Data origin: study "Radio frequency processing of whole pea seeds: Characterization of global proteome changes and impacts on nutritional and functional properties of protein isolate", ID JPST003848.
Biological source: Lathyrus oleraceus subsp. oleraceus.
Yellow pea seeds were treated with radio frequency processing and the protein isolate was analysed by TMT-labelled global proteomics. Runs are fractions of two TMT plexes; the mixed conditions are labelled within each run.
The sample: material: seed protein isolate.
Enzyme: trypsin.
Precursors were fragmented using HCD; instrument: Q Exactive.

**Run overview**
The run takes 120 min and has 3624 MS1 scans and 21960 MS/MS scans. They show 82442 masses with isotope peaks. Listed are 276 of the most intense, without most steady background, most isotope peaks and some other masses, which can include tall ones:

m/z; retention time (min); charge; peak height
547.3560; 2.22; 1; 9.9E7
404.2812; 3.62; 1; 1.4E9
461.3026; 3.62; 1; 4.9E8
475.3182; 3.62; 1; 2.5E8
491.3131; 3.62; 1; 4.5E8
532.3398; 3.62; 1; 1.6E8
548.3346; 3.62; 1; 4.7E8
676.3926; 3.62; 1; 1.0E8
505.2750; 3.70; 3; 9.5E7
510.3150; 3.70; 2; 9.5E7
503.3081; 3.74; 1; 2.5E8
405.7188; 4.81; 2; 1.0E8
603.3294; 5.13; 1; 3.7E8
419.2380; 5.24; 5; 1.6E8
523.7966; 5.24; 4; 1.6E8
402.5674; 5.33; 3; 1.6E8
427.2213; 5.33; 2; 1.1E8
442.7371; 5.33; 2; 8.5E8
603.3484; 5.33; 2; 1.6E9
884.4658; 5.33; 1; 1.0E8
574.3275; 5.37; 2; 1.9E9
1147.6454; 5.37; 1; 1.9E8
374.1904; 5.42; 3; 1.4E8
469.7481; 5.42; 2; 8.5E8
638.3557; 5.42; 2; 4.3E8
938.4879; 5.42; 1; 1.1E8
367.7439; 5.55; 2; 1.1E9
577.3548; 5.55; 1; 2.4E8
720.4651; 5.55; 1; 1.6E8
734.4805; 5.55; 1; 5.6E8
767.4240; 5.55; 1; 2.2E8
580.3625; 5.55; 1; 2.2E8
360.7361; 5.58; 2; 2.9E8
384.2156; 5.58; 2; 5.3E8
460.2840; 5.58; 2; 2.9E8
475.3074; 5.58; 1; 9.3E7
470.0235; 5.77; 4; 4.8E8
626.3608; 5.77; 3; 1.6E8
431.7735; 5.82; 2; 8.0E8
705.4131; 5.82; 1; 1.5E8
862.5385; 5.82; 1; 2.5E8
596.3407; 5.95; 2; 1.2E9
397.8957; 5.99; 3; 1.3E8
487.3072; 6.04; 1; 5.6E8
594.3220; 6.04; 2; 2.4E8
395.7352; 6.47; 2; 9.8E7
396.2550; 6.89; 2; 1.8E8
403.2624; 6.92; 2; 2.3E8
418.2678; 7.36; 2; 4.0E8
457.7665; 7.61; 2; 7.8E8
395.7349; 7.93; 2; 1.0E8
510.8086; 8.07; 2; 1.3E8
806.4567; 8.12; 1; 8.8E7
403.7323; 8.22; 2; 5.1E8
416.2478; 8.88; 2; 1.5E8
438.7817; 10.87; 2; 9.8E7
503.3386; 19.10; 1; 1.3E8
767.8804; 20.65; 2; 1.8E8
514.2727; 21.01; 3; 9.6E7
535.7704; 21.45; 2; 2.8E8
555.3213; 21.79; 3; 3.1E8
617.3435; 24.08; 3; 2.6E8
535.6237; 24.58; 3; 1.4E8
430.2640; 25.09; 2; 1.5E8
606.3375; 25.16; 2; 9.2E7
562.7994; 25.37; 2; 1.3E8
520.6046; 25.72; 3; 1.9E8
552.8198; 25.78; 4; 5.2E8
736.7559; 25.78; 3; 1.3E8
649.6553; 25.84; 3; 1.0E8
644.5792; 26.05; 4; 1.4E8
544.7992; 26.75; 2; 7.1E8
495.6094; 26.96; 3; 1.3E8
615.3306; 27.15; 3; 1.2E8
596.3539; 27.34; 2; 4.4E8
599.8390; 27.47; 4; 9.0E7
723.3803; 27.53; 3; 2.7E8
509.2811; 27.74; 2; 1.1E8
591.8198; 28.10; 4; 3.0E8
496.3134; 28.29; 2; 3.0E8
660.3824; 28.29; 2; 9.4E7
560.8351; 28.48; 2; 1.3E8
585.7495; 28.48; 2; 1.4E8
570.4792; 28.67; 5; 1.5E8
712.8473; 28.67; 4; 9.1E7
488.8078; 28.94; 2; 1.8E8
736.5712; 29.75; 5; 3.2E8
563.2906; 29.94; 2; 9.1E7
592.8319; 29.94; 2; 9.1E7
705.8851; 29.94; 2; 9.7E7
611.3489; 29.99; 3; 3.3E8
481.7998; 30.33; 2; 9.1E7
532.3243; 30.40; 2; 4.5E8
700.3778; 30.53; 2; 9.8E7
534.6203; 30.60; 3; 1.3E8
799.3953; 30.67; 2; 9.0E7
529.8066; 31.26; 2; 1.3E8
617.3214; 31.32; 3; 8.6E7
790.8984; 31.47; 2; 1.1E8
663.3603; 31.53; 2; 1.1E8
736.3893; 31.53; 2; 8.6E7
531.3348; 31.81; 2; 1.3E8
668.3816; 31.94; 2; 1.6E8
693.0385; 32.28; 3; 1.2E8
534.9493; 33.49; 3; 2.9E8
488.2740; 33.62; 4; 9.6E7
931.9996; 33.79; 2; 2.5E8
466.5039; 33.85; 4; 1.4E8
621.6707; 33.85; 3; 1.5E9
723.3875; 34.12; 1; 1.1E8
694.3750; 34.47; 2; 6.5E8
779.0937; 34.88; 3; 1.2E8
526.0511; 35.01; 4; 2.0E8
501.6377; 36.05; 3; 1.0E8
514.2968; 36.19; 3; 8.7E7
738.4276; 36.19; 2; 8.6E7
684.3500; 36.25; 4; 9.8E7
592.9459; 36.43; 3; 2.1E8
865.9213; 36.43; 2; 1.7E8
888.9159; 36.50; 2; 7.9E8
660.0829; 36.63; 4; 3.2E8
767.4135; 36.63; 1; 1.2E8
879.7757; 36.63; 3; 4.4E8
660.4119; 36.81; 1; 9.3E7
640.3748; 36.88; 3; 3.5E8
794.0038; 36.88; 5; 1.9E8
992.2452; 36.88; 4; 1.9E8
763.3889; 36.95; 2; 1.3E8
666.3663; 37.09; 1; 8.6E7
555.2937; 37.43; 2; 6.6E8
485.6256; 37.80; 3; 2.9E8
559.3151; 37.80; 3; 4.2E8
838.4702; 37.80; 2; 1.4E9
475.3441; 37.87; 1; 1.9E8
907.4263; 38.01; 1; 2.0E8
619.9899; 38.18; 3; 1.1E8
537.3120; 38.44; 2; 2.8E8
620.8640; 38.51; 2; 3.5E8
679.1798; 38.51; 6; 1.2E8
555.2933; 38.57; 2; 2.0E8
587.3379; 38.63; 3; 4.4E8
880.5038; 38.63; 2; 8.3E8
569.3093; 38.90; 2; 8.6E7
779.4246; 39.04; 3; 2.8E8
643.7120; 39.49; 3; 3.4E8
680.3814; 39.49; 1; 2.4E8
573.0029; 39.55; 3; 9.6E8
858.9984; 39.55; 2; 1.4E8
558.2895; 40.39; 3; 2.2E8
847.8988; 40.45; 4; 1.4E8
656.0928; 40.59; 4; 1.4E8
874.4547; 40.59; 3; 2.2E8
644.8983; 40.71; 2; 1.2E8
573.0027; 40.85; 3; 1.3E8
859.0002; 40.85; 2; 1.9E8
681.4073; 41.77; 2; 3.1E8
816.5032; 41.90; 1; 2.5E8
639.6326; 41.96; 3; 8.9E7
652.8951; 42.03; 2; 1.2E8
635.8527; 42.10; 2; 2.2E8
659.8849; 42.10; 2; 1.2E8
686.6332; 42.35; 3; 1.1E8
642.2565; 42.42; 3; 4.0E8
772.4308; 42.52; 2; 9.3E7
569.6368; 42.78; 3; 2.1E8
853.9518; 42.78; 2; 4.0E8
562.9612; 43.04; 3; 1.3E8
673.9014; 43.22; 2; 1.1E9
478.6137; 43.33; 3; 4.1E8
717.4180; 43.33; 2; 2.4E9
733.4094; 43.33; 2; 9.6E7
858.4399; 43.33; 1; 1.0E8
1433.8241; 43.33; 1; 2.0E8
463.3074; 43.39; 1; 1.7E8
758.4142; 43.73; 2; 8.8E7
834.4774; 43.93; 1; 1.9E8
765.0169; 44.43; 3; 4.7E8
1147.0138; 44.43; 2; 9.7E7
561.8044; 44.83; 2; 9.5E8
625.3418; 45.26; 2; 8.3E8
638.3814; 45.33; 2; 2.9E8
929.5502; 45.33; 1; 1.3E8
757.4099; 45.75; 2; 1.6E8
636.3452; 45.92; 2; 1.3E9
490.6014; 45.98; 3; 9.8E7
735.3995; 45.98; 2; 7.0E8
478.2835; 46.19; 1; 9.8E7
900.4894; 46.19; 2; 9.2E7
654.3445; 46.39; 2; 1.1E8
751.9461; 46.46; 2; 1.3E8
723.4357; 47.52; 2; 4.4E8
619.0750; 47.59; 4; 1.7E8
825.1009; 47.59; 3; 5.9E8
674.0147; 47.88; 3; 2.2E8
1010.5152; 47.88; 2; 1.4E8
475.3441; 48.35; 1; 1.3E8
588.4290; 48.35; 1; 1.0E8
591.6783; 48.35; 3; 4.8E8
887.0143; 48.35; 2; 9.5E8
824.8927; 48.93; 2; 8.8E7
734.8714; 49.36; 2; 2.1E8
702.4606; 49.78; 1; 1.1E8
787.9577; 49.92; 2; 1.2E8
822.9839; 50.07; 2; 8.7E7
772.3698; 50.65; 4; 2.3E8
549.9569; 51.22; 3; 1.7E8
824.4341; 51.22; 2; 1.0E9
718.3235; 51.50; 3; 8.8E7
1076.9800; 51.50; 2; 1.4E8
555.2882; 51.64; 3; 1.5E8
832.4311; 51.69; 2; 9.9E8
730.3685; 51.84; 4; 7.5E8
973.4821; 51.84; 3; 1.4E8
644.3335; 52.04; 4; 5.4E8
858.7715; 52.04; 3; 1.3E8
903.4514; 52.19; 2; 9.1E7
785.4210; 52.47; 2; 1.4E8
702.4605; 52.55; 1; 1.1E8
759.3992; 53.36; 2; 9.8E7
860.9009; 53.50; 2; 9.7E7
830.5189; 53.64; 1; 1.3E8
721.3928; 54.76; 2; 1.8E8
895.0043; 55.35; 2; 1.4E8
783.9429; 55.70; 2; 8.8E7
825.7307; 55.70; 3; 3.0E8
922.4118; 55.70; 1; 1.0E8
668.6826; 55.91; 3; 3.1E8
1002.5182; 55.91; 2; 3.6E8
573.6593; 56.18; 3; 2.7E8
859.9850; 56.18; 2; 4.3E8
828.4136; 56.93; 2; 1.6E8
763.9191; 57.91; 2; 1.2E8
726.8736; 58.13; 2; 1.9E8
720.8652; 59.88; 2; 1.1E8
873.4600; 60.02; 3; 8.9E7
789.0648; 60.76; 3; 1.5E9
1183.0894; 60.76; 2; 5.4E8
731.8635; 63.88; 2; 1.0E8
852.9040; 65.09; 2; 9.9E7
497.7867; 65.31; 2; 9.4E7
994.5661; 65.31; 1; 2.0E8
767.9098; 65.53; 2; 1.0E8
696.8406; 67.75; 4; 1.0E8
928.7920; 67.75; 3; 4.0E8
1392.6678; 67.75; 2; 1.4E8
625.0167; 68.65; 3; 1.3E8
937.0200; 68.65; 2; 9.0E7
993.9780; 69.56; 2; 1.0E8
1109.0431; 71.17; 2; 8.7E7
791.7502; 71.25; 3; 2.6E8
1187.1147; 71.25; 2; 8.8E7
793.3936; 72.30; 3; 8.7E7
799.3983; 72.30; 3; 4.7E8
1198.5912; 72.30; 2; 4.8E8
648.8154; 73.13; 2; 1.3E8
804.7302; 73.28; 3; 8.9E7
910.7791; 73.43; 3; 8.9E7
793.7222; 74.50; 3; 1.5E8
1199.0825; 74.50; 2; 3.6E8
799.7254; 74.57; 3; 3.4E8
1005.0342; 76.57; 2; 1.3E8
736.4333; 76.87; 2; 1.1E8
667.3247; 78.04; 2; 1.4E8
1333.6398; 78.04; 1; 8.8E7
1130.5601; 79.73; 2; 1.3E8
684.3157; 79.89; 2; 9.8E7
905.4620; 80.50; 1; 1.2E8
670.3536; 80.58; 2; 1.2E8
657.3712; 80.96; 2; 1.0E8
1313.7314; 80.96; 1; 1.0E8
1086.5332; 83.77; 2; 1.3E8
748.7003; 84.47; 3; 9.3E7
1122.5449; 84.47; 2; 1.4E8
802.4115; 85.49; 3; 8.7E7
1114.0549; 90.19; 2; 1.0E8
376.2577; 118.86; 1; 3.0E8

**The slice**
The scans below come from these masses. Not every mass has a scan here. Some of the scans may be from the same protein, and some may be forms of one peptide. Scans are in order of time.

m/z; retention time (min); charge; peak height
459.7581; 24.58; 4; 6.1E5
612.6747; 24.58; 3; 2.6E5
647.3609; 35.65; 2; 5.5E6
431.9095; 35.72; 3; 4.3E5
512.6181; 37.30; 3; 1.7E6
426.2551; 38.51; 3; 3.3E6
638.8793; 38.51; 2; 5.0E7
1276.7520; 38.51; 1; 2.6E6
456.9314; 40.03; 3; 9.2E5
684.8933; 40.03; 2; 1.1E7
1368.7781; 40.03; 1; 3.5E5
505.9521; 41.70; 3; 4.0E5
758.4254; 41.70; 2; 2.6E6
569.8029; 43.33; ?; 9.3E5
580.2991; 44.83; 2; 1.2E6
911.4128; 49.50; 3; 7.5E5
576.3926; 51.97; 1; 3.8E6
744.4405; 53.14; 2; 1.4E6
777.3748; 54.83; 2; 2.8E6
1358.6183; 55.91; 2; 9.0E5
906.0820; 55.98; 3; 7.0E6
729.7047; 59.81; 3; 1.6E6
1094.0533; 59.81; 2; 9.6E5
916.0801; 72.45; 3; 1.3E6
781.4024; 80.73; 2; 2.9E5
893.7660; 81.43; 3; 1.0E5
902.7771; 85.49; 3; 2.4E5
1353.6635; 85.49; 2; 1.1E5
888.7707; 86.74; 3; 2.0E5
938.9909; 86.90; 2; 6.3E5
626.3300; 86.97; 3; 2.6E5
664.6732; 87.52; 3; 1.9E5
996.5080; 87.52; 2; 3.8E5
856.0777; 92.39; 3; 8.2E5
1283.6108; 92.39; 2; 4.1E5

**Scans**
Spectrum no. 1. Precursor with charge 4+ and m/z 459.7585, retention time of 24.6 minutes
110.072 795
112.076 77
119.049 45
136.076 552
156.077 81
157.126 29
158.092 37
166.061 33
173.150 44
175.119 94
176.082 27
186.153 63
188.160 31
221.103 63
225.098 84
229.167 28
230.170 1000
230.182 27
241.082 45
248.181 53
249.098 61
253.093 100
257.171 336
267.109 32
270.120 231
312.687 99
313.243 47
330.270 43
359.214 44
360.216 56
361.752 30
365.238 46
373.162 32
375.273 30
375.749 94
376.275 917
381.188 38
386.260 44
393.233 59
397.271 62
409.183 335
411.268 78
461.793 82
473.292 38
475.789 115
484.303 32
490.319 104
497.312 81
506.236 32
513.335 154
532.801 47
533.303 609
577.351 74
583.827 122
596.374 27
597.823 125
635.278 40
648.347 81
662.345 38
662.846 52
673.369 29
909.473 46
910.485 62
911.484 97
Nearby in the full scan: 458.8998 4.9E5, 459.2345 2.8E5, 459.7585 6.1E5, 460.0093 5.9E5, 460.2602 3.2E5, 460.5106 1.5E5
Possible identities:
1. [TMT6plex]-YK[TMT6plex]AEDEEHK[TMT6plex], 99%
Marked peaks:
mz,ion
110.072,imm. H
136.076,imm. Y
230.170,intact tag
249.098,int EH-H2O
257.171,y2++
267.109,int EH
312.687,y3-H2O++
365.238,a1
375.749,b2++
376.275,y1
393.233,b1
411.268,b3++
475.789,b4++
513.335,y2
533.303,b5++
597.823,b6++
662.345,b7++
662.846,b7++ isotope
673.369,int K[TMT6plex]AED

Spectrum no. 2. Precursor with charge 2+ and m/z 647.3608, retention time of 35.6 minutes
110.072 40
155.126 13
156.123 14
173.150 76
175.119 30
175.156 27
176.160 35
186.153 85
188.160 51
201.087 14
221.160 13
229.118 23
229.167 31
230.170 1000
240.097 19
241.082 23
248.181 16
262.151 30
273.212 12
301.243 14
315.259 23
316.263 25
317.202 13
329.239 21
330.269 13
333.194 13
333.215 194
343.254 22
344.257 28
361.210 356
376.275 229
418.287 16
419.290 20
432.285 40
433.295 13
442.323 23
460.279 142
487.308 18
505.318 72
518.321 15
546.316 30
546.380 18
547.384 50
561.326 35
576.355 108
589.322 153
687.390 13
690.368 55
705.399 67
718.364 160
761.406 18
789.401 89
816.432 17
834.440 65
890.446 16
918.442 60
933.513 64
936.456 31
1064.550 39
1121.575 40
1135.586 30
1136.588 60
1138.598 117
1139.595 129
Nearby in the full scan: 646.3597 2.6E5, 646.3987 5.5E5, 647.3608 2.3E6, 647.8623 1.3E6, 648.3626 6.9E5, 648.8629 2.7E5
Possible identities:
1. [TMT6plex]-MVEEAEK[TMT6plex], 99%
Marked peaks:
mz,ion
201.087,int EA
229.118,int VE
230.170,intact tag
333.215,a1
361.210,b1
376.275,y1
432.285,a2
460.279,b2
487.308,y2-H2O
505.318,y2
561.326,a3
576.355,y3
589.322,b3
687.390,y4-H2O
690.368,a4
705.399,y4
718.364,b4
761.406,a5
789.401,b5
816.432,y5-H2O
834.440,y5
890.446,a6
918.442,b6
933.513,y6

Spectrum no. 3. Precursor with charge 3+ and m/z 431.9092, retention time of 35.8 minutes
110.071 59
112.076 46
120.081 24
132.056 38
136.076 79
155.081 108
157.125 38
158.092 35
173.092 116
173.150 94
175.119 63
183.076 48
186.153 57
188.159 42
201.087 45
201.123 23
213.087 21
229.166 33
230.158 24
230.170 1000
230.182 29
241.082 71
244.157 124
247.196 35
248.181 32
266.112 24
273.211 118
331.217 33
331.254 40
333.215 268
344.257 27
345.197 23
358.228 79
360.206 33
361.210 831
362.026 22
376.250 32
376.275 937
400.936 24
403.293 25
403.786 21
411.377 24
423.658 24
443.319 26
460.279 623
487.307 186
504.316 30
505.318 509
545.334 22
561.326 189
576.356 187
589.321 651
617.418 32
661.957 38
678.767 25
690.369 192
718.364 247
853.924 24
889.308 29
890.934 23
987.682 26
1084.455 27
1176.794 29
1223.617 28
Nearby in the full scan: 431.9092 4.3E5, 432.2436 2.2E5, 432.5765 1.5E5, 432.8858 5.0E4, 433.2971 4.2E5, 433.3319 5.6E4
Same neutral mass as scan 2, in a different charge state and at about the same time. The peaks in common include scan 2's b1, b2, b3, b4, y1, y2 and y3.
Possible identities:
1. [TMT6plex]-MVEEAEK[TMT6plex], 98%
Marked peaks:
mz,ion
173.092,int EA-CO
183.076,int EA-H2O
201.087,int EA
230.170,intact tag
244.157,y2-H2O++
333.215,a1
361.210,b1
376.275,y1
460.279,b2
487.307,y2-H2O
505.318,y2
561.326,a3
576.356,y3
589.321,b3
690.369,a4
718.364,b4

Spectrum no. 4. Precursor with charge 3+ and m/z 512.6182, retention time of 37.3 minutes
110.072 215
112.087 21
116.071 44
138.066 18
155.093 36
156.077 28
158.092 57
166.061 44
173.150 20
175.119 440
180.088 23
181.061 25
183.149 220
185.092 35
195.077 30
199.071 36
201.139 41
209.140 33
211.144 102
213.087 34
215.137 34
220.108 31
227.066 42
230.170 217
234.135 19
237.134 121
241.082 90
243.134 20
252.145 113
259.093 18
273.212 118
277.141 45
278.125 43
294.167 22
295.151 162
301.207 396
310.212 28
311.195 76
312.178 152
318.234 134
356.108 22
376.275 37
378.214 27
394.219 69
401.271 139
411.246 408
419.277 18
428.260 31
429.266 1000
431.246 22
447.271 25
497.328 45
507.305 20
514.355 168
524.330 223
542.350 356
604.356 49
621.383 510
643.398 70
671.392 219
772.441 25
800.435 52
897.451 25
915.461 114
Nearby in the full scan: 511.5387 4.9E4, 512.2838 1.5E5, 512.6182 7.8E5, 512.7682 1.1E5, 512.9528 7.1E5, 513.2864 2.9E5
Possible identities:
1. [TMT6plex]-AQLEEDPIVHR, 99%
Marked peaks:
mz,ion
110.072,imm. H
112.087,imm. R-NH3
158.092,y1-NH3
175.119,y1
183.149,int PI-CO
185.092,int DP-CO
209.140,int VH-CO
211.144,int PI
213.087,int DP
215.137,int LE-CO
230.170,intact tag
237.134,int VH
241.082,int EE-H2O
243.134,int LE
259.093,int EE
273.212,a1
294.167,y2-H2O
295.151,y2-NH3
301.207,b1
310.212,int PIV
311.195,y5++
312.178,y2
394.219,y3-NH3
401.271,a2
411.246,y3
429.266,b2
447.271,int PIVH
507.305,y4-NH3
514.355,a3
524.330,y4
542.350,b3
604.356,y5-NH3
621.383,y5
643.398,a4
671.392,b4
772.441,a5
800.435,b5
897.451,b6-H2O
915.461,b6

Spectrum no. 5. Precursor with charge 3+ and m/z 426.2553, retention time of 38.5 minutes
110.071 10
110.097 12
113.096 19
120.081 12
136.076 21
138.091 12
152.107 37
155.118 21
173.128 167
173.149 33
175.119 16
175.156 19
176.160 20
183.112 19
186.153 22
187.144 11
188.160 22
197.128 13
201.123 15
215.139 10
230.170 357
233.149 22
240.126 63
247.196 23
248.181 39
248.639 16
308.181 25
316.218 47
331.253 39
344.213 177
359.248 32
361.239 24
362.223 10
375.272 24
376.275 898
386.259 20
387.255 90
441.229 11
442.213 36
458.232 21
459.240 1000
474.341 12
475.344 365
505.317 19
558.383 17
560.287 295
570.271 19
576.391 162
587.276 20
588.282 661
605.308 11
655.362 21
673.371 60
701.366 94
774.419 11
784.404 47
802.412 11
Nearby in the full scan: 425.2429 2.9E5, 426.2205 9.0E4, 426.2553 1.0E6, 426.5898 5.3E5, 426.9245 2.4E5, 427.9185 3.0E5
Possible identities:
1. [TMT6plex]-NDELTVK[TMT6plex], 99%
Marked peaks:
mz,ion
173.128,int TV-CO
183.112,int TV-H2O
187.144,int LT-CO
197.128,int LT-H2O
201.123,int TV
215.139,int LT
230.170,intact tag
316.218,a1
344.213,b1
359.248,y1-NH3
376.275,y1
441.229,b2-H2O
442.213,b2-NH3
459.240,b2
475.344,y2
558.383,y3-H2O
560.287,a3
570.271,b3-H2O
576.391,y3
588.282,b3
673.371,a4
701.366,b4
774.419,a5
784.404,b5-H2O
802.412,b5

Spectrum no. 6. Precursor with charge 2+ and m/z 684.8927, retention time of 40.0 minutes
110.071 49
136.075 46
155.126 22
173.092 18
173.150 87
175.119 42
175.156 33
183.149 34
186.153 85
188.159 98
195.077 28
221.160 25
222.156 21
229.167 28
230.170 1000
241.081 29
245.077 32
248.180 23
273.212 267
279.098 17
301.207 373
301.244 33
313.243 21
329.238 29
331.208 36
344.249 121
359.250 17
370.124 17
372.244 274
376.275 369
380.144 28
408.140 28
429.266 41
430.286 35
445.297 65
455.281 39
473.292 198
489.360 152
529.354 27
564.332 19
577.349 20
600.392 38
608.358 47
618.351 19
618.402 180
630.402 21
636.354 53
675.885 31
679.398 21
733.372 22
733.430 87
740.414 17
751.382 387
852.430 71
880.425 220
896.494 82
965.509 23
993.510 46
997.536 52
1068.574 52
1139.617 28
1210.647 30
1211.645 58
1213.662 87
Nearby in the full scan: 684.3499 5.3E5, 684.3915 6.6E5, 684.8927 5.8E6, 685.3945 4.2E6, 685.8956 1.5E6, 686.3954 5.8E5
Possible identities:
1. [TMT6plex]-AATYDEIK[TMT6plex], 99%
Marked peaks:
mz,ion
136.075,imm. Y
173.092,int AT
230.170,intact tag
245.077,int DE
273.212,a1
279.098,int YD
301.207,b1
344.249,a2
359.250,y1-NH3
372.244,b2
376.275,y1
380.144,int TYD
408.140,int YDE
445.297,a3
455.281,b3-H2O
473.292,b3
489.360,y2
600.392,y3-H2O
608.358,a4
618.402,y3
636.354,b4
675.885,parent-H2O++
733.372,b5-H2O
733.430,y4
751.382,b5
852.430,a6
880.425,b6
896.494,y5
965.509,a7
993.510,b7
997.536,y6
1068.574,y7

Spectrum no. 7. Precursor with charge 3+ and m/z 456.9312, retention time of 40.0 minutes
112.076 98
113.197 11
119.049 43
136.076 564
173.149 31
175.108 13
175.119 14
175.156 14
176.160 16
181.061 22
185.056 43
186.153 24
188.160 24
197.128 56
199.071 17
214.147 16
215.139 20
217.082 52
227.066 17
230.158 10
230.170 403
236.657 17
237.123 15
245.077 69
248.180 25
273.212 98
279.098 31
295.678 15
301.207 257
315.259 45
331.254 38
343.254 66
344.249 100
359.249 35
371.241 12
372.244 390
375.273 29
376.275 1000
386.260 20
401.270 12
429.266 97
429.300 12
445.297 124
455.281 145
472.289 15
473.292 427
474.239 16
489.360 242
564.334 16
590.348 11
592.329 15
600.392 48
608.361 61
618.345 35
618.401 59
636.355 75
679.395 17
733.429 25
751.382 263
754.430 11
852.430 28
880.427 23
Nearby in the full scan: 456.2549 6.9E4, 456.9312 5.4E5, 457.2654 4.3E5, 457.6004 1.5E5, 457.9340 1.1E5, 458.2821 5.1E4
The same neutral mass as scan 6, at another charge and at about the same time. Shared peaks include scan 6's b3, b4, b5, b6, y1, y2, y3 and y4.
Possible identities:
1. [TMT6plex]-AATYDEIK[TMT6plex], 99%
Marked peaks:
mz,ion
136.076,imm. Y
217.082,int DE-CO
227.066,int DE-H2O
230.170,intact tag
245.077,int DE
273.212,a1
279.098,int YD
301.207,b1
344.249,a2
359.249,y1-NH3
372.244,b2
376.275,y1
445.297,a3
455.281,b3-H2O
473.292,b3
489.360,y2
600.392,y3-H2O
608.361,a4
618.345,b4-H2O
618.401,y3
636.355,b4
733.429,y4
751.382,b5
852.430,a6
880.427,b6

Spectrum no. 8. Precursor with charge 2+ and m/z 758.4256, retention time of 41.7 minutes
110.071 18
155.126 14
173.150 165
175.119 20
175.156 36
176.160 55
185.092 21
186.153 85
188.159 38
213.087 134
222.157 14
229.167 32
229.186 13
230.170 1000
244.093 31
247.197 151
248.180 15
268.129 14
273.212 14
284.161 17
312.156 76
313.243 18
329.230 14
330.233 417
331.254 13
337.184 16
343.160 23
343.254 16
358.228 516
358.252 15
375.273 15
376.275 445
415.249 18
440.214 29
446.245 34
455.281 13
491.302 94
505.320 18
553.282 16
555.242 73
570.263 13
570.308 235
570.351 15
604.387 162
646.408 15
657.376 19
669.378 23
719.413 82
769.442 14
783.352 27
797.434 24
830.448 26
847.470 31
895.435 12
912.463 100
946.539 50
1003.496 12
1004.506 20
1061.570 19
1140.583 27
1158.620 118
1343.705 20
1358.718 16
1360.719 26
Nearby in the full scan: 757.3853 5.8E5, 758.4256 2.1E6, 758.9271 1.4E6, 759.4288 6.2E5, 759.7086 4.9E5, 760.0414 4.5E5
Possible identities:
1. [TMT6plex]-QPDVQDIDK[TMT6plex], 99%
Marked peaks:
mz,ion
185.092,int PD-CO
213.087,int PD
230.170,intact tag
244.093,int QD
312.156,int PDV
330.233,a1
343.160,int DVQ
358.228,b1
376.275,y1
440.214,int PDVQ
455.281,b2
491.302,y2
553.282,b3-NH3
555.242,int PDVQD
570.308,b3
604.387,y3
669.378,b4
719.413,y4
769.442,a5
797.434,b5
830.448,y5-NH3
847.470,y5
895.435,b6-NH3
912.463,b6
946.539,y6
1061.570,y7
1158.620,y8

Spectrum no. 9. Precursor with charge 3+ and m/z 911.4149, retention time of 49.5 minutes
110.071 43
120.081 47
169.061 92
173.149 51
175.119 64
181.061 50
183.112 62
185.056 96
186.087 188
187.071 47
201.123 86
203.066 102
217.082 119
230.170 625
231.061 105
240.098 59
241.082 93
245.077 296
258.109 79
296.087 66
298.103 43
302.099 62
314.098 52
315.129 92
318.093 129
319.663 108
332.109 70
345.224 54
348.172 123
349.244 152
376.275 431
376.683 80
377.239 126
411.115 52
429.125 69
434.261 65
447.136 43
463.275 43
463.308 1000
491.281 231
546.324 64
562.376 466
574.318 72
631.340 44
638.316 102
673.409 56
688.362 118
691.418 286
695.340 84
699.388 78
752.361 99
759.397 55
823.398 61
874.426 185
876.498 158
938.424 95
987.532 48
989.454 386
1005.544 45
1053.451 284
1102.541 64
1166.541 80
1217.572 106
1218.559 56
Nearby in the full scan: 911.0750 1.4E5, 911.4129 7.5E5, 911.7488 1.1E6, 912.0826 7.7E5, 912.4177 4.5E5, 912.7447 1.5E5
Possible identities:
1. [TMT6plex]-FGGM[Oxidation]GGADDIDESDDEGQEVSK[TMT6plex], 99%
Marked peaks:
mz,ion
120.081,imm. F
185.056,int SD-H2O
186.087,int GQ
187.071,int AD
203.066,int SD
217.082,int ES
230.170,intact tag
231.061,int DD
240.098,int QE-H2O
245.077,int DE
258.109,int QE
302.099,int ADD
314.098,int DES-H2O
315.129,int EGQ
318.093,int SDD
332.109,int DES
349.244,a1
376.275,y1
377.239,b1
434.261,b2
447.136,int DESD
463.308,y2
491.281,b3
562.376,y3
574.318,b4-CH4SO
631.340,b5-CH4SO
638.316,b4
673.409,y4-H2O
688.362,b6-CH4SO
691.418,y4
695.340,b5
752.361,b6
759.397,b7-CH4SO
823.398,b7
874.426,b8-CH4SO
876.498,y6
938.424,b8
987.532,y7-H2O
989.454,b9-CH4SO
1005.544,y7
1053.451,b9
1102.541,b10-CH4SO
1166.541,b10
1217.572,b11-CH4SO
1218.559,y9-NH3

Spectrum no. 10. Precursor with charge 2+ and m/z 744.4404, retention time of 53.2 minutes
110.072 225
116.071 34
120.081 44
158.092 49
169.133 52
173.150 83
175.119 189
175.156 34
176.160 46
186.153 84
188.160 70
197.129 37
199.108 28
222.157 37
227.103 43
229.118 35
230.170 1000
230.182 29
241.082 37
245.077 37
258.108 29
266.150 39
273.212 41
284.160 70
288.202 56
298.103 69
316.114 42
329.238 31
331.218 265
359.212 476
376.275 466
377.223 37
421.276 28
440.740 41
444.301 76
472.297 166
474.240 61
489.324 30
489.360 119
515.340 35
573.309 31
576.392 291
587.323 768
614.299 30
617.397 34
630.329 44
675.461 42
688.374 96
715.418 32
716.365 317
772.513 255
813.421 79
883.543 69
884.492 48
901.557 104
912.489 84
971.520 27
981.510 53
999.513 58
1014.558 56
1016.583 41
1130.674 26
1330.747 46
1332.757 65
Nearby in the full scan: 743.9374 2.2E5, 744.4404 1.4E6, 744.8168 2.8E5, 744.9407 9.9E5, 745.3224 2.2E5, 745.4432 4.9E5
Possible identities:
1. [TMT6plex]-ELDEPVSLK[TMT6plex], 99%
Marked peaks:
mz,ion
169.133,int PV-CO
197.129,int PV
199.108,int EP-CO
227.103,int EP
229.118,int LD
230.170,intact tag
245.077,int DE
266.150,int PVS-H2O
284.160,int PVS
331.218,a1
359.212,b1
376.275,y1
444.301,a2
472.297,b2
489.360,y2
576.392,y3
587.323,b3
675.461,y4
688.374,a4
716.365,b4
772.513,y5
813.421,b5
883.543,y6-H2O
884.492,a6
901.557,y6
912.489,b6
971.520,a7
981.510,b7-H2O
999.513,b7
1016.583,y7

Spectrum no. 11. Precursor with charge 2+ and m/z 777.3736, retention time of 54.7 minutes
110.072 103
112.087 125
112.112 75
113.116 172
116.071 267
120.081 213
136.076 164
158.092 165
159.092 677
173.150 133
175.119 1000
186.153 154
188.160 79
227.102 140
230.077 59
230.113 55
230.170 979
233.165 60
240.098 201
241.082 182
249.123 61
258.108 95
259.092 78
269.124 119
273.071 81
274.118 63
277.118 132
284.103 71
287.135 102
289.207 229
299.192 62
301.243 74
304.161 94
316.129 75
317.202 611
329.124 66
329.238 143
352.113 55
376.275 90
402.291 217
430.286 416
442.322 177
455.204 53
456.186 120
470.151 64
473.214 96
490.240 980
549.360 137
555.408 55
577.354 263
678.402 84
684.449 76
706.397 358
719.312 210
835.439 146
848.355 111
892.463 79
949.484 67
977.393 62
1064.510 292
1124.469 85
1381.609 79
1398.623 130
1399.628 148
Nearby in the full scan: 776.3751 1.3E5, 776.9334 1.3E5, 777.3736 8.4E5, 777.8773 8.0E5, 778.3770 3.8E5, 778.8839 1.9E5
Possible identities:
1. [TMT6plex]-SLFEEGGDWER, 99%
Marked peaks:
mz,ion
112.087,imm. R-NH3
120.081,imm. F
158.092,y1-NH3
159.092,imm. W
175.119,y1
230.077,int GGD
230.170,intact tag
241.082,int EE-H2O
249.123,int FE-CO
259.092,int EE
277.118,int FE
287.135,y2-NH3
289.207,a1
304.161,y2
316.129,int WE
317.202,b1
402.291,a2
430.286,b2
473.214,y3-NH3
490.240,y3
549.360,a3
577.354,b3
678.402,a4
706.397,b4
719.312,y6
835.439,b5
848.355,y7
892.463,b6
949.484,b7
977.393,y8
1064.510,b8
1124.469,y9

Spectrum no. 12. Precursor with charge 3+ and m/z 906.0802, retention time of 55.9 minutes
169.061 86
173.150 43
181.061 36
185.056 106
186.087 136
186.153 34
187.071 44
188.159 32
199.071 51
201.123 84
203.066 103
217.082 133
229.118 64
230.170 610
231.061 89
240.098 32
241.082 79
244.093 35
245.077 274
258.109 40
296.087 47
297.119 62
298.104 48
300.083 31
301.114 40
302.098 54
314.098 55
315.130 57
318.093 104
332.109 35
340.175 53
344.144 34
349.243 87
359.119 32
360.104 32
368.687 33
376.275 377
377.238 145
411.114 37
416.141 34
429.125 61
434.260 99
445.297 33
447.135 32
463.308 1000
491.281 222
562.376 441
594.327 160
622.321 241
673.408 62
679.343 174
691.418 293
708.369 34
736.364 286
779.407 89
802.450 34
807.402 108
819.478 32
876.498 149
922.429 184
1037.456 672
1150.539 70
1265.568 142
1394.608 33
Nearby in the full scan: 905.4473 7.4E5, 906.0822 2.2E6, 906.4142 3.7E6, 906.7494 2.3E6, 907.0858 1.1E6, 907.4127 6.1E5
Compared with scan 9, the neutral mass is about 16.00 Da lighter. The peaks in common include scan 9's b1, b2, b3, y1, y2, y3, y4 and y6. Shifted by that mass: scan 9's b4 to 622.321, b5 to 679.343, b6 to 736.364, b7 to 807.402, b8 to 922.429.
Possible identities:
1. [TMT6plex]-FGGMGGADDIDESDDEGQEVSK[TMT6plex], 99%
Marked peaks:
mz,ion
185.056,int SD-H2O
186.087,int GQ
187.071,int AD
199.071,int ES-H2O
201.123,int DI-CO
203.066,int SD
217.082,int ES
229.118,int DI
230.170,intact tag
231.061,int DD
240.098,int QE-H2O
244.093,int GAD
245.077,int DE
258.109,int QE
297.119,int EGQ-H2O
300.083,int SDD-H2O
301.114,int GGAD
302.098,int ADD
314.098,int DES-H2O
315.130,int EGQ
318.093,int SDD
332.109,int DES
344.144,int DDI
349.243,a1
359.119,int GADD
360.104,int DDE
376.275,y1
377.238,b1
434.260,b2
445.297,y2-H2O
447.135,int DESD
463.308,y2
491.281,b3
562.376,y3
594.327,a4
622.321,b4
673.408,y4-H2O
679.343,b5
691.418,y4
708.369,a6
736.364,b6
779.407,a7
802.450,y5-NH3
807.402,b7
819.478,y5
876.498,y6
922.429,b8
1037.456,b9
1150.539,b10
1265.568,b11
1394.608,b12

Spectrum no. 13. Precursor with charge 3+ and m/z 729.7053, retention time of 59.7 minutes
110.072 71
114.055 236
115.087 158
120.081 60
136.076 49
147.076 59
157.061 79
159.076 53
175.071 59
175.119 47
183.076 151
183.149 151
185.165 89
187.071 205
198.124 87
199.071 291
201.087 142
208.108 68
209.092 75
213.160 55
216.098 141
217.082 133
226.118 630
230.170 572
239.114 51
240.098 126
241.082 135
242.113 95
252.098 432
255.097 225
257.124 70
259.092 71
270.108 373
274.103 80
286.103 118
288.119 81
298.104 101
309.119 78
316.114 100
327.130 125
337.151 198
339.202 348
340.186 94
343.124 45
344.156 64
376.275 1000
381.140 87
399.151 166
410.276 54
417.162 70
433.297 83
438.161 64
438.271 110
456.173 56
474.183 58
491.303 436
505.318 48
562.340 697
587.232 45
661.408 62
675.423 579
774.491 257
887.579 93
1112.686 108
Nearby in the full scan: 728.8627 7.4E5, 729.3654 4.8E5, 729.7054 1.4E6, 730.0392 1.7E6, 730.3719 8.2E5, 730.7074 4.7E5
Possible identities:
1. [Acetyl]-ASSEGEESQQPQLVLADK[TMT6plex], 99%
Marked peaks:
mz,ion
114.055,b1
147.076,int SS-CO
157.061,int SS-H2O
159.076,int EG-CO
175.071,int SS
183.076,b2-H2O
185.165,int LV-CO
187.071,int EG
198.124,int QP-CO
199.071,int SE-H2O
201.087,b2
213.160,int LV
216.098,int SQ
217.082,int SE
226.118,int QP
230.170,intact tag
241.082,int EE-H2O
257.124,int QQ
259.092,int EE
270.108,b3-H2O
274.103,int SEG
288.119,b3
298.104,int EGE-H2O
316.114,int EGE
339.202,int PQL
344.156,int SQQ
376.275,y1
399.151,b4-H2O
417.162,b4
438.271,int PQLV
456.173,b5-H2O
474.183,b5
491.303,y2
562.340,y3
675.423,y4
774.491,y5
887.579,y6
1112.686,y8

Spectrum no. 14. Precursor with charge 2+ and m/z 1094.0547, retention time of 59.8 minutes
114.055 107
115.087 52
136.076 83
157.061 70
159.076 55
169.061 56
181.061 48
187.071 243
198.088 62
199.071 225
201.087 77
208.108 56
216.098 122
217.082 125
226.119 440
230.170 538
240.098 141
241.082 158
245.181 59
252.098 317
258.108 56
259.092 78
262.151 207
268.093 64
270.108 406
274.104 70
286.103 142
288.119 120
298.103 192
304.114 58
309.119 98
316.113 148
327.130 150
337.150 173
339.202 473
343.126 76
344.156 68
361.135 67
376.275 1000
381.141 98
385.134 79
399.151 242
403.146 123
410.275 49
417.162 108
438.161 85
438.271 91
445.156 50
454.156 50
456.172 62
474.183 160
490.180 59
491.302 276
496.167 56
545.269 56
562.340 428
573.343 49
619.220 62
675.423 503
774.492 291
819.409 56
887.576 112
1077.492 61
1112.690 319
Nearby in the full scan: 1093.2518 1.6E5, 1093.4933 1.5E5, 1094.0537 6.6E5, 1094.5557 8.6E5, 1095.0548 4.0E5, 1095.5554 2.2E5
The same neutral mass as scan 13, in a different charge state and at about the same time. The peaks in common include that scan's b5, y1, y2, y3, y4, y5, y6 and y8.
Possible identities:
1. [Acetyl]-ASSEGEESQQPQLVLADK[TMT6plex], 99%
Marked peaks:
mz,ion
114.055,b1
159.076,int EG-CO
169.061,int EG-H2O
187.071,int EG
198.088,int SQ-H2O
199.071,int SE-H2O
201.087,b2
216.098,int SQ
217.082,int SE
226.119,int QP
230.170,intact tag
241.082,int EE-H2O
259.092,int EE
270.108,b3-H2O
274.104,int SEG
286.103,int SSE-H2O
288.119,b3
298.103,int EGE-H2O
304.114,int SSE
316.113,int EGE
339.202,int PQL
344.156,int SQQ
361.135,int SSEG
376.275,y1
399.151,b4-H2O
403.146,int SEGE
417.162,b4
438.271,int PQLV
445.156,int EGEE
456.172,b5-H2O
474.183,b5
491.302,y2
562.340,y3
675.423,y4
774.492,y5
887.576,y6
1112.690,y8

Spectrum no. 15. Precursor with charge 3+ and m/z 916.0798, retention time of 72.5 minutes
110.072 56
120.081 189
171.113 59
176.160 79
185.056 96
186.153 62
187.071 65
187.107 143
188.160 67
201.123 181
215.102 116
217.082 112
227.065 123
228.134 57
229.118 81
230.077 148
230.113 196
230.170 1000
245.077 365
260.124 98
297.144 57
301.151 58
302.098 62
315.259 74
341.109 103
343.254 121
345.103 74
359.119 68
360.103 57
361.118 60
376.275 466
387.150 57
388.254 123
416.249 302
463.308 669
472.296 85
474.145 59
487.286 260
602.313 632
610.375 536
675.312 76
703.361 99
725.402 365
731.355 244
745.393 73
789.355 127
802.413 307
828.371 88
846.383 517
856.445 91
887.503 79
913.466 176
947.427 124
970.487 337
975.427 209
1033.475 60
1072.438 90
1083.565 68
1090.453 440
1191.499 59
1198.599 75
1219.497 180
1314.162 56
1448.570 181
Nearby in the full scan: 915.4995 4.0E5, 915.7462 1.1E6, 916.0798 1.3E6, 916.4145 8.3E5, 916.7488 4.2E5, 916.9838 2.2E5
Possible identities:
1. [TMT6plex]-WADEDEDEGGDVDLGGMDFSK[TMT6plex] via the M+1 peak, 99%
Marked peaks:
mz,ion
120.081,imm. F
171.113,int LG
187.071,int AD
187.107,int DV-CO
201.123,int DL-CO
215.102,int DV
217.082,int DE-CO
227.065,int DE-H2O
228.134,int LGG
229.118,int DL
230.077,int GGD
230.170,intact tag
245.077,int DE
302.098,int DEG
359.119,int DEGG
360.103,int DED
361.118,int GGMD
376.275,y1
387.150,int GDVD
388.254,a1
416.249,b1
463.308,y2
487.286,b2
602.313,b3
610.375,y3
703.361,a4
725.402,y4
731.355,b4
828.371,b5-H2O
846.383,b5
856.445,y5
913.466,y6
947.427,a6
970.487,y7
975.427,b6
1072.438,b7-H2O
1083.565,y8
1090.453,b7
1191.499,a8
1198.599,y9
1219.497,b8
1448.570,b11

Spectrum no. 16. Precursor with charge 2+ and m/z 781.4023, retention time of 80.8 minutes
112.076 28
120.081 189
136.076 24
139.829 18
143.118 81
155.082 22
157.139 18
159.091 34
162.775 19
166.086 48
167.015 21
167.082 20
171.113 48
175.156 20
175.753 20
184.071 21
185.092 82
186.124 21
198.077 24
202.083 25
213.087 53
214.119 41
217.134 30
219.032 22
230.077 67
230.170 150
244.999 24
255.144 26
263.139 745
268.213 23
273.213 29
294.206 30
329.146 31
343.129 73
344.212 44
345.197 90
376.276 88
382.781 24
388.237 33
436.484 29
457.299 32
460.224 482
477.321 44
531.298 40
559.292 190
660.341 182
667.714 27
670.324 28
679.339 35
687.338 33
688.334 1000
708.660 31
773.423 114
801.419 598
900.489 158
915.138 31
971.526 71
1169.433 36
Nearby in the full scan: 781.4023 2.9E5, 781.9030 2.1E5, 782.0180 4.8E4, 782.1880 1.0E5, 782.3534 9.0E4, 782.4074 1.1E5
Possible identities:
1. [TMT6plex]-DDVELVAVNDPF, 99%
Marked peaks:
mz,ion
120.081,imm. F
143.118,int VA-CO
166.086,y1
171.113,int VA
185.092,int DP-CO
186.124,int VN-CO
202.083,int ND-CO
213.087,int DP
214.119,int VN
230.077,int ND
230.170,intact tag
263.139,y2
329.146,int VND
345.197,b1
460.224,b2
531.298,a3
559.292,b3
660.341,a4
670.324,b4-H2O
688.334,b4
773.423,a5
801.419,b5
900.489,b6
971.526,b7

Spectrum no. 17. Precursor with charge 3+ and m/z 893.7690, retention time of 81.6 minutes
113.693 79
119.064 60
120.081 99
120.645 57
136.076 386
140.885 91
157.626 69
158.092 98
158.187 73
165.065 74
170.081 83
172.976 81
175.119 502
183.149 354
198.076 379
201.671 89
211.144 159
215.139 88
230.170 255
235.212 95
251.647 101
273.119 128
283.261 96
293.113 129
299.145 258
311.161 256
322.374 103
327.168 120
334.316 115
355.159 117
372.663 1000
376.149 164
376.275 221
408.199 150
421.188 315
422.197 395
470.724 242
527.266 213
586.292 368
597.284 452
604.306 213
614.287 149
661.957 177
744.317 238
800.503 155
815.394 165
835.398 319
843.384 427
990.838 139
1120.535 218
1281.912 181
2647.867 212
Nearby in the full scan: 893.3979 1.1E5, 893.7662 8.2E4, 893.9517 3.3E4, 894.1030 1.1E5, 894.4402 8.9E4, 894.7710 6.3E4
Possible identities:
1. [TMT6plex]-DHDM[Oxidation]VPLYETLVADSVLDMDR, 90%
Marked peaks:
mz,ion
136.076,imm. Y
158.092,y1-NH3
175.119,y1
183.149,int PL-CO
211.144,int PL
215.139,int TL
230.170,intact tag
273.119,y2-NH3
293.113,int YE
299.145,b3++
372.663,b4++
421.188,y3
422.197,b5++
470.724,b6++
527.266,b7++
597.284,b3
744.317,b4
815.394,a5
835.398,y7
843.384,b5
1120.535,y10

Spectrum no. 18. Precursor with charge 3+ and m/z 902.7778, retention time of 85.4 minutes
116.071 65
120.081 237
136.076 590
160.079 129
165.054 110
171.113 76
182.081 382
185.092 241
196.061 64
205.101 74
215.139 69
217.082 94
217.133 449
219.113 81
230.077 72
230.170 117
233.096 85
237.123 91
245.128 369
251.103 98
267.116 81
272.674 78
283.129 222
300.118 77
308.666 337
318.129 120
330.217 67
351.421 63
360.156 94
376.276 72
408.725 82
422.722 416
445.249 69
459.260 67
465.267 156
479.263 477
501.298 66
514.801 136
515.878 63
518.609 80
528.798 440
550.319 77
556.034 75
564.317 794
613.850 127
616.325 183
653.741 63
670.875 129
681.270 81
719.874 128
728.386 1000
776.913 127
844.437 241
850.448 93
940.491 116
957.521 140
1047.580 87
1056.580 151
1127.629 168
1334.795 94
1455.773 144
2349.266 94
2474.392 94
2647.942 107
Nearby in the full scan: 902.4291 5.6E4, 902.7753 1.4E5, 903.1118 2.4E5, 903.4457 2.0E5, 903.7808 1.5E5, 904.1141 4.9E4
Possible identities:
1. [TMT6plex]-RDDVELVAVNDPFITTDYMTY, 99%
Marked peaks:
mz,ion
120.081,imm. F
136.076,imm. Y
171.113,int VA
182.081,y1
205.101,int MT-CO
215.139,int IT
217.082,int TD
217.133,int PF-CO
230.077,int ND
230.170,intact tag
233.096,int MT
245.128,int PF
283.129,y2
300.118,int TTD-H2O
308.666,b3++
318.129,int TTD
360.156,int DPF
422.722,b5++
459.260,int PFIT
479.263,b6++
501.298,b2
528.798,b7++
564.317,b8++
613.850,b9++
616.325,b3
670.875,b10++
719.874,b11-NH3++
728.386,b11++
776.913,b12++
844.437,b5
850.448,b13++
940.491,b6-NH3
957.521,b6
1056.580,b7
1127.629,b8
1455.773,b11

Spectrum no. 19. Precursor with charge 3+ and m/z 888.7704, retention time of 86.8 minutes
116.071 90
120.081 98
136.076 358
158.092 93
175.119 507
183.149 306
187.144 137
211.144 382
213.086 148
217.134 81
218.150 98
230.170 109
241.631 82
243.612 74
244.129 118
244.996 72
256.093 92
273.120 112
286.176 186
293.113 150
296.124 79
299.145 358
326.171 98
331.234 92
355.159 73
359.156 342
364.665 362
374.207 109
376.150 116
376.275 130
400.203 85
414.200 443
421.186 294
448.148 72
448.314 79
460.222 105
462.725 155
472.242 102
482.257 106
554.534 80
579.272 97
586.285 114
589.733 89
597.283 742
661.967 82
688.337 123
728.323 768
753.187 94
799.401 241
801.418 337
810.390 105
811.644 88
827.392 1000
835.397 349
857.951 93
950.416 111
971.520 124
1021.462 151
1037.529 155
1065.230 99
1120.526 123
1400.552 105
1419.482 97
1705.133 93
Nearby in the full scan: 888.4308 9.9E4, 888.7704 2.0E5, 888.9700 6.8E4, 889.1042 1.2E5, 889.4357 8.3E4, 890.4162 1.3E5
Possible identities:
1. [TMT6plex]-DHDMVPLYETLVADSVLDMDR via the M+1 peak, 99%
Marked peaks:
mz,ion
136.076,imm. Y
158.092,y1-NH3
175.119,y1
183.149,int PL-CO
211.144,int PL
230.170,intact tag
241.631,b2++
273.120,y2-NH3
293.113,int YE
299.145,b3++
364.665,b4++
374.207,int PLY
414.200,b5++
421.186,y3
462.725,b6++
482.257,b2
579.272,b3-H2O
597.283,b3
728.323,b4
799.401,a5
827.392,b5
835.397,y7
1021.462,y9
1037.529,b7
1120.526,y10

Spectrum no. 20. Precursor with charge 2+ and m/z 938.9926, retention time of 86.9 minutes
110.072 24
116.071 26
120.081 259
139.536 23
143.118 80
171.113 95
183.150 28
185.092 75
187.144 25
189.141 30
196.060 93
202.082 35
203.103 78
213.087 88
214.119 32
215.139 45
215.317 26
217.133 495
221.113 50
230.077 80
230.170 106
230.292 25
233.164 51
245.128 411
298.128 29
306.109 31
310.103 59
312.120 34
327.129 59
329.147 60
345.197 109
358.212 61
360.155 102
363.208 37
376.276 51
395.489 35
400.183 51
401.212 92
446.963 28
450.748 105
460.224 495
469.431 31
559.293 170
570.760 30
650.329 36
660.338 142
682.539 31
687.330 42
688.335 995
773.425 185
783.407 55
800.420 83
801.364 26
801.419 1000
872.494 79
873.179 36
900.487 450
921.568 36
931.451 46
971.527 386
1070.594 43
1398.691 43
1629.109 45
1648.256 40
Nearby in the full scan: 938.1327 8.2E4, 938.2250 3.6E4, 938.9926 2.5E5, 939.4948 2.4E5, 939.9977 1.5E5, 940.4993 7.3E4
Against scan 16, this peptide measures about 315.18 Da heavier. The peaks in common include that scan's b1, b2, b3, b4, b5, b6 and b7.
Possible identities:
1. [TMT6plex]-DDVELVAVNDPFITT, 99%
Marked peaks:
mz,ion
120.081,imm. F
143.118,int VA-CO
171.113,int VA
185.092,int DP-CO
187.144,int IT-CO
202.082,int ND-CO
203.103,y2-H2O
213.087,int DP
214.119,int VN
215.139,int IT
217.133,int PF-CO
221.113,y2
230.077,int ND
230.170,intact tag
245.128,int PF
327.129,int NDP
329.147,int VND
345.197,b1
358.212,int PFI
360.155,int DPF
400.183,int AVND
460.224,b2
559.293,b3
660.338,a4
688.335,b4
773.425,a5
783.407,b5-H2O
801.419,b5
872.494,a6
900.487,b6
971.527,b7
1070.594,b8

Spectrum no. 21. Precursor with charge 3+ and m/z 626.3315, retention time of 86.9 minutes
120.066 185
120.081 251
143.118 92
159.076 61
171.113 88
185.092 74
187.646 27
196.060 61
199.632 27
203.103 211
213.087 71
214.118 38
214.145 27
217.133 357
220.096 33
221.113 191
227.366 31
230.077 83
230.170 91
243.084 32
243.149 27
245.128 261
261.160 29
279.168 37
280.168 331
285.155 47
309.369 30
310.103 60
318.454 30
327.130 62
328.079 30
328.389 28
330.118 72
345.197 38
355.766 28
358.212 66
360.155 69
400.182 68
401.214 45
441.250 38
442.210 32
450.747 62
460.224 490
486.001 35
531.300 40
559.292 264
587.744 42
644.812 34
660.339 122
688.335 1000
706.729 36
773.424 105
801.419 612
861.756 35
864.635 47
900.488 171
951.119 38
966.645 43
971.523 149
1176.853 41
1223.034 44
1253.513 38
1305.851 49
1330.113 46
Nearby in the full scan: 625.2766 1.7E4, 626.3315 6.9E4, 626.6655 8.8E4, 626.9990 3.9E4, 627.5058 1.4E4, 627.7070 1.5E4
Same neutral mass as scan 20, in a different charge state and at about the same time. The peaks in common include scan 20's b1, b2, b3, b4, b5, b6, b7 and y2.
Possible identities:
1. [TMT6plex]-DDVELVAVNDPFITT, 99%
Marked peaks:
mz,ion
120.066,y1
120.081,imm. F
143.118,int VA-CO
171.113,int VA
185.092,int DP-CO
203.103,y2-H2O
213.087,int DP
214.118,int VN
217.133,int PF-CO
221.113,y2
230.077,int ND
230.170,intact tag
245.128,int PF
261.160,int FI
285.155,int AVN
327.130,int NDP
345.197,b1
358.212,int PFI
360.155,int DPF
400.182,int AVND
442.210,b2-H2O
460.224,b2
531.300,a3
559.292,b3
660.339,a4
688.335,b4
773.424,a5
801.419,b5
900.488,b6
971.523,b7

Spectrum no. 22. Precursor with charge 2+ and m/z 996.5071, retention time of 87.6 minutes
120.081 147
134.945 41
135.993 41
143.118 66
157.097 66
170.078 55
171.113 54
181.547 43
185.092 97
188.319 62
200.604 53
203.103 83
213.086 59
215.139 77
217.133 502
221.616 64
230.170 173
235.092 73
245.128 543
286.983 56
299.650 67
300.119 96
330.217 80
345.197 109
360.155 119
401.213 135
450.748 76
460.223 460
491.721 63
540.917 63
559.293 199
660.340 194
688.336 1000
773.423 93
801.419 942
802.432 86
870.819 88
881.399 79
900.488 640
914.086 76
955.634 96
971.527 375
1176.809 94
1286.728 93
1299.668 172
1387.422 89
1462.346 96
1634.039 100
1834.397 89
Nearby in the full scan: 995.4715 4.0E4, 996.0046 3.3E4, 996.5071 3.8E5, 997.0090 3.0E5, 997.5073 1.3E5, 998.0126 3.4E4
Relative to scan 21, this peptide measures about 115.03 Da heavier. Shared peaks include that scan's b1, b2, b3, b4, b5, b6 and b7. Shifted by that mass: that scan's y1 to 235.092 (y2 here).
Possible identities:
1. [TMT6plex]-DDVELVAVNDPFITTD, 99%
Marked peaks:
mz,ion
120.081,imm. F
143.118,int VA-CO
171.113,int VA
185.092,int DP-CO
203.103,int TT
213.086,int DP
215.139,int IT
217.133,int PF-CO
230.170,intact tag
235.092,y2
245.128,int PF
345.197,b1
360.155,int DPF
460.223,b2
559.293,b3
660.340,a4
688.336,b4
773.423,a5
801.419,b5
900.488,b6
971.527,b7
1299.668,b10

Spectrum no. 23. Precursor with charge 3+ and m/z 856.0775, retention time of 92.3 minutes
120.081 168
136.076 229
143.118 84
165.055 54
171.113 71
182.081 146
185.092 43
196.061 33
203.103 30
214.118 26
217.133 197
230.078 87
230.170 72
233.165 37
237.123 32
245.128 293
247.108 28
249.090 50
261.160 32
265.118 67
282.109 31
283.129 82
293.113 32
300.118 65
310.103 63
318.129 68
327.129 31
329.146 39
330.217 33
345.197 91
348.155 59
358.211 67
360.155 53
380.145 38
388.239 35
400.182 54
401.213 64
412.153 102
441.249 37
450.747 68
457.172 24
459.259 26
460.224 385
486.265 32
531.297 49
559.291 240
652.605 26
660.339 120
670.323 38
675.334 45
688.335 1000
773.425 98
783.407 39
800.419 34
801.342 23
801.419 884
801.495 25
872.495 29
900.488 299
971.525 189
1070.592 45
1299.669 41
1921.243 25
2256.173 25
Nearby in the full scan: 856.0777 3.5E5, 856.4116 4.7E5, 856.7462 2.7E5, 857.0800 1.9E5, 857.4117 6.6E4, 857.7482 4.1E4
Compared with scan 22, the neutral mass is about 574.21 Da heavier. The peaks in common include scan 22's b1, b2, b3, b4, b5, b6, b7 and b10.
Possible identities:
1. [TMT6plex]-DDVELVAVNDPFITTDYM[Oxidation]TY, 95%
2. [TMT6plex]-DDVELVAVNDP[Oxidation]FITTDYMTY, 5%
Marked peaks (best match):
mz,ion
120.081,imm. F
136.076,imm. Y
143.118,int VA-CO
171.113,int VA
182.081,y1
185.092,int TT-H2O
203.103,int TT
214.118,int VN
217.133,int PF-CO
230.078,int ND
230.170,intact tag
233.165,int FI-CO
245.128,int PF
249.090,int M[Oxidation]T
261.160,int FI
265.118,y2-H2O
283.129,y2
300.118,int TTD-H2O
318.129,int TTD
327.129,int NDP
329.146,int VND
345.197,b1
358.211,int PFI
360.155,int DPF
380.145,int TDY
400.182,int AVND
412.153,y3-H2O
459.259,int PFIT
460.224,b2
531.297,a3
559.291,b3
660.339,a4
670.323,b4-H2O
675.334,int PFITTD
688.335,b4
773.425,a5
783.407,b5-H2O
801.419,b5
872.495,a6
900.488,b6
971.525,b7
1070.592,b8
1299.669,b10

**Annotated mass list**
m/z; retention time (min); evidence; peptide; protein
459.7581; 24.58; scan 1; [TMT6plex]-YK[TMT6plex]AEDEEHK[TMT6plex]; Mediator of RNA polymerase II transcription subunit 37c (A0A9D4Y742)
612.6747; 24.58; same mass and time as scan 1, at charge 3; [TMT6plex]-YK[TMT6plex]AEDEEHK[TMT6plex]; Mediator of RNA polymerase II transcription subunit 37c (A0A9D4Y742)
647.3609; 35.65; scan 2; [TMT6plex]-MVEEAEK[TMT6plex]; Mediator of RNA polymerase II transcription subunit 37c (A0A9D4Y742)
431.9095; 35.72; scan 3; [TMT6plex]-MVEEAEK[TMT6plex]; Mediator of RNA polymerase II transcription subunit 37c (A0A9D4Y742)
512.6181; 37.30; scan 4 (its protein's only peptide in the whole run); [TMT6plex]-AQLEEDPIVHR; 26S proteasome regulatory subunit rpn6 (A0A9D4W111) (rests on one peptide)
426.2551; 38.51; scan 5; [TMT6plex]-NDELTVK[TMT6plex]; GAPC1
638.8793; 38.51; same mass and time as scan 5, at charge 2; [TMT6plex]-NDELTVK[TMT6plex]; GAPC1
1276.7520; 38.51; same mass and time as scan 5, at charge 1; [TMT6plex]-NDELTVK[TMT6plex]; GAPC1
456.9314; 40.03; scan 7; [TMT6plex]-AATYDEIK[TMT6plex]; GAPC1
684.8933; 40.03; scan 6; [TMT6plex]-AATYDEIK[TMT6plex]; GAPC1
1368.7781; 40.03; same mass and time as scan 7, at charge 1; [TMT6plex]-AATYDEIK[TMT6plex]; GAPC1
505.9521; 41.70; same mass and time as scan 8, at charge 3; [TMT6plex]-QPDVQDIDK[TMT6plex]; 26S proteasome regulatory subunit RPN7 (A0A9D4XE58)
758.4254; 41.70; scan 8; [TMT6plex]-QPDVQDIDK[TMT6plex]; 26S proteasome regulatory subunit RPN7 (A0A9D4XE58)
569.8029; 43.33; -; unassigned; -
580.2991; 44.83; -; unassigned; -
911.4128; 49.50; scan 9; [TMT6plex]-FGGM[Oxidation]GGADDIDESDDEGQEVSK[TMT6plex]; Co-chaperone protein p23 (A0A9D4XR91)
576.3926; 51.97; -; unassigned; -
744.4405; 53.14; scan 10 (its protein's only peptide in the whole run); [TMT6plex]-ELDEPVSLK[TMT6plex]; Calnexin homolog (A0A9D4ZT44) (rests on one peptide)
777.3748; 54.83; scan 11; [TMT6plex]-SLFEEGGDWER; 26S proteasome regulatory subunit RPN7 (A0A9D4XE58)
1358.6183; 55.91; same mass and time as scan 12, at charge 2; [TMT6plex]-FGGMGGADDIDESDDEGQEVSK[TMT6plex]; Co-chaperone protein p23 (A0A9D4XR91)
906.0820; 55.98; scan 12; [TMT6plex]-FGGMGGADDIDESDDEGQEVSK[TMT6plex]; Co-chaperone protein p23 (A0A9D4XR91)
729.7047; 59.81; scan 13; [Acetyl]-ASSEGEESQQPQLVLADK[TMT6plex]; 26S proteasome regulatory subunit RPN7 (A0A9D4XE58)
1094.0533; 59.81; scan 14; [Acetyl]-ASSEGEESQQPQLVLADK[TMT6plex]; 26S proteasome regulatory subunit RPN7 (A0A9D4XE58)
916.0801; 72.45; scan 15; [TMT6plex]-WADEDEDEGGDVDLGGMDFSK[TMT6plex] via the M+1 peak; Co-chaperone protein p23 (A0A9D4XR91)
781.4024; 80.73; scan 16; [TMT6plex]-DDVELVAVNDPF; GAPC1
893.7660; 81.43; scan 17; [TMT6plex]-DHDM[Oxidation]VPLYETLVADSVLDMDR; 26S proteasome regulatory subunit RPN7 (A0A9D4XE58)
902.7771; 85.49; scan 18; [TMT6plex]-RDDVELVAVNDPFITTDYMTY; GAPC1
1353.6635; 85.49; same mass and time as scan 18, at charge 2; [TMT6plex]-RDDVELVAVNDPFITTDYMTY; GAPC1
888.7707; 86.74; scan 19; [TMT6plex]-DHDMVPLYETLVADSVLDMDR via the M+1 peak; 26S proteasome regulatory subunit RPN7 (A0A9D4XE58)
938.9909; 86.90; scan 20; [TMT6plex]-DDVELVAVNDPFITT; GAPC1
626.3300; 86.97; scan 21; [TMT6plex]-DDVELVAVNDPFITT; GAPC1
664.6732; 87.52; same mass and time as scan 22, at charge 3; [TMT6plex]-DDVELVAVNDPFITTD; GAPC1
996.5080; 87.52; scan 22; [TMT6plex]-DDVELVAVNDPFITTD; GAPC1
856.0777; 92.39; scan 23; [TMT6plex]-DDVELVAVNDPFITTDYM[Oxidation]TY (site uncertain); GAPC1
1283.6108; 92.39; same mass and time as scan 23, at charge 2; [TMT6plex]-DDVELVAVNDPFITTDYM[Oxidation]TY (site uncertain); GAPC1

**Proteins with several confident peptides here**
- Scans 1, 2 and 3: 2 peptides of Mediator of RNA polymerase II transcription subunit 37c (KIW84_035583, A0A9D4Y742). These scans cover residues 524-539 of its 647 residues.
- Scans 5, 6, 7, 16, 18, 20, 21, 22 and 23: 7 peptides of Glyceraldehyde-3-phosphate dehydrogenase, cytosolic (GAPC1, P34922). These scans cover residues 26-46, 59-65 and 255-262 of its 338 residues.
- Scans 8, 11, 13, 14, 17 and 19: 4 peptides of 26S proteasome regulatory subunit RPN7 (KIW84_041995, A0A9D4XE58). These scans cover residues 2-19, 25-33, 46-66 and 165-175 of its 388 residues.
- Scans 9, 12 and 15: 2 peptides of Co-chaperone protein p23 (KIW84_030986, A0A9D4XR91). These scans cover residues 118-138 and 197-218 of its 252 residues.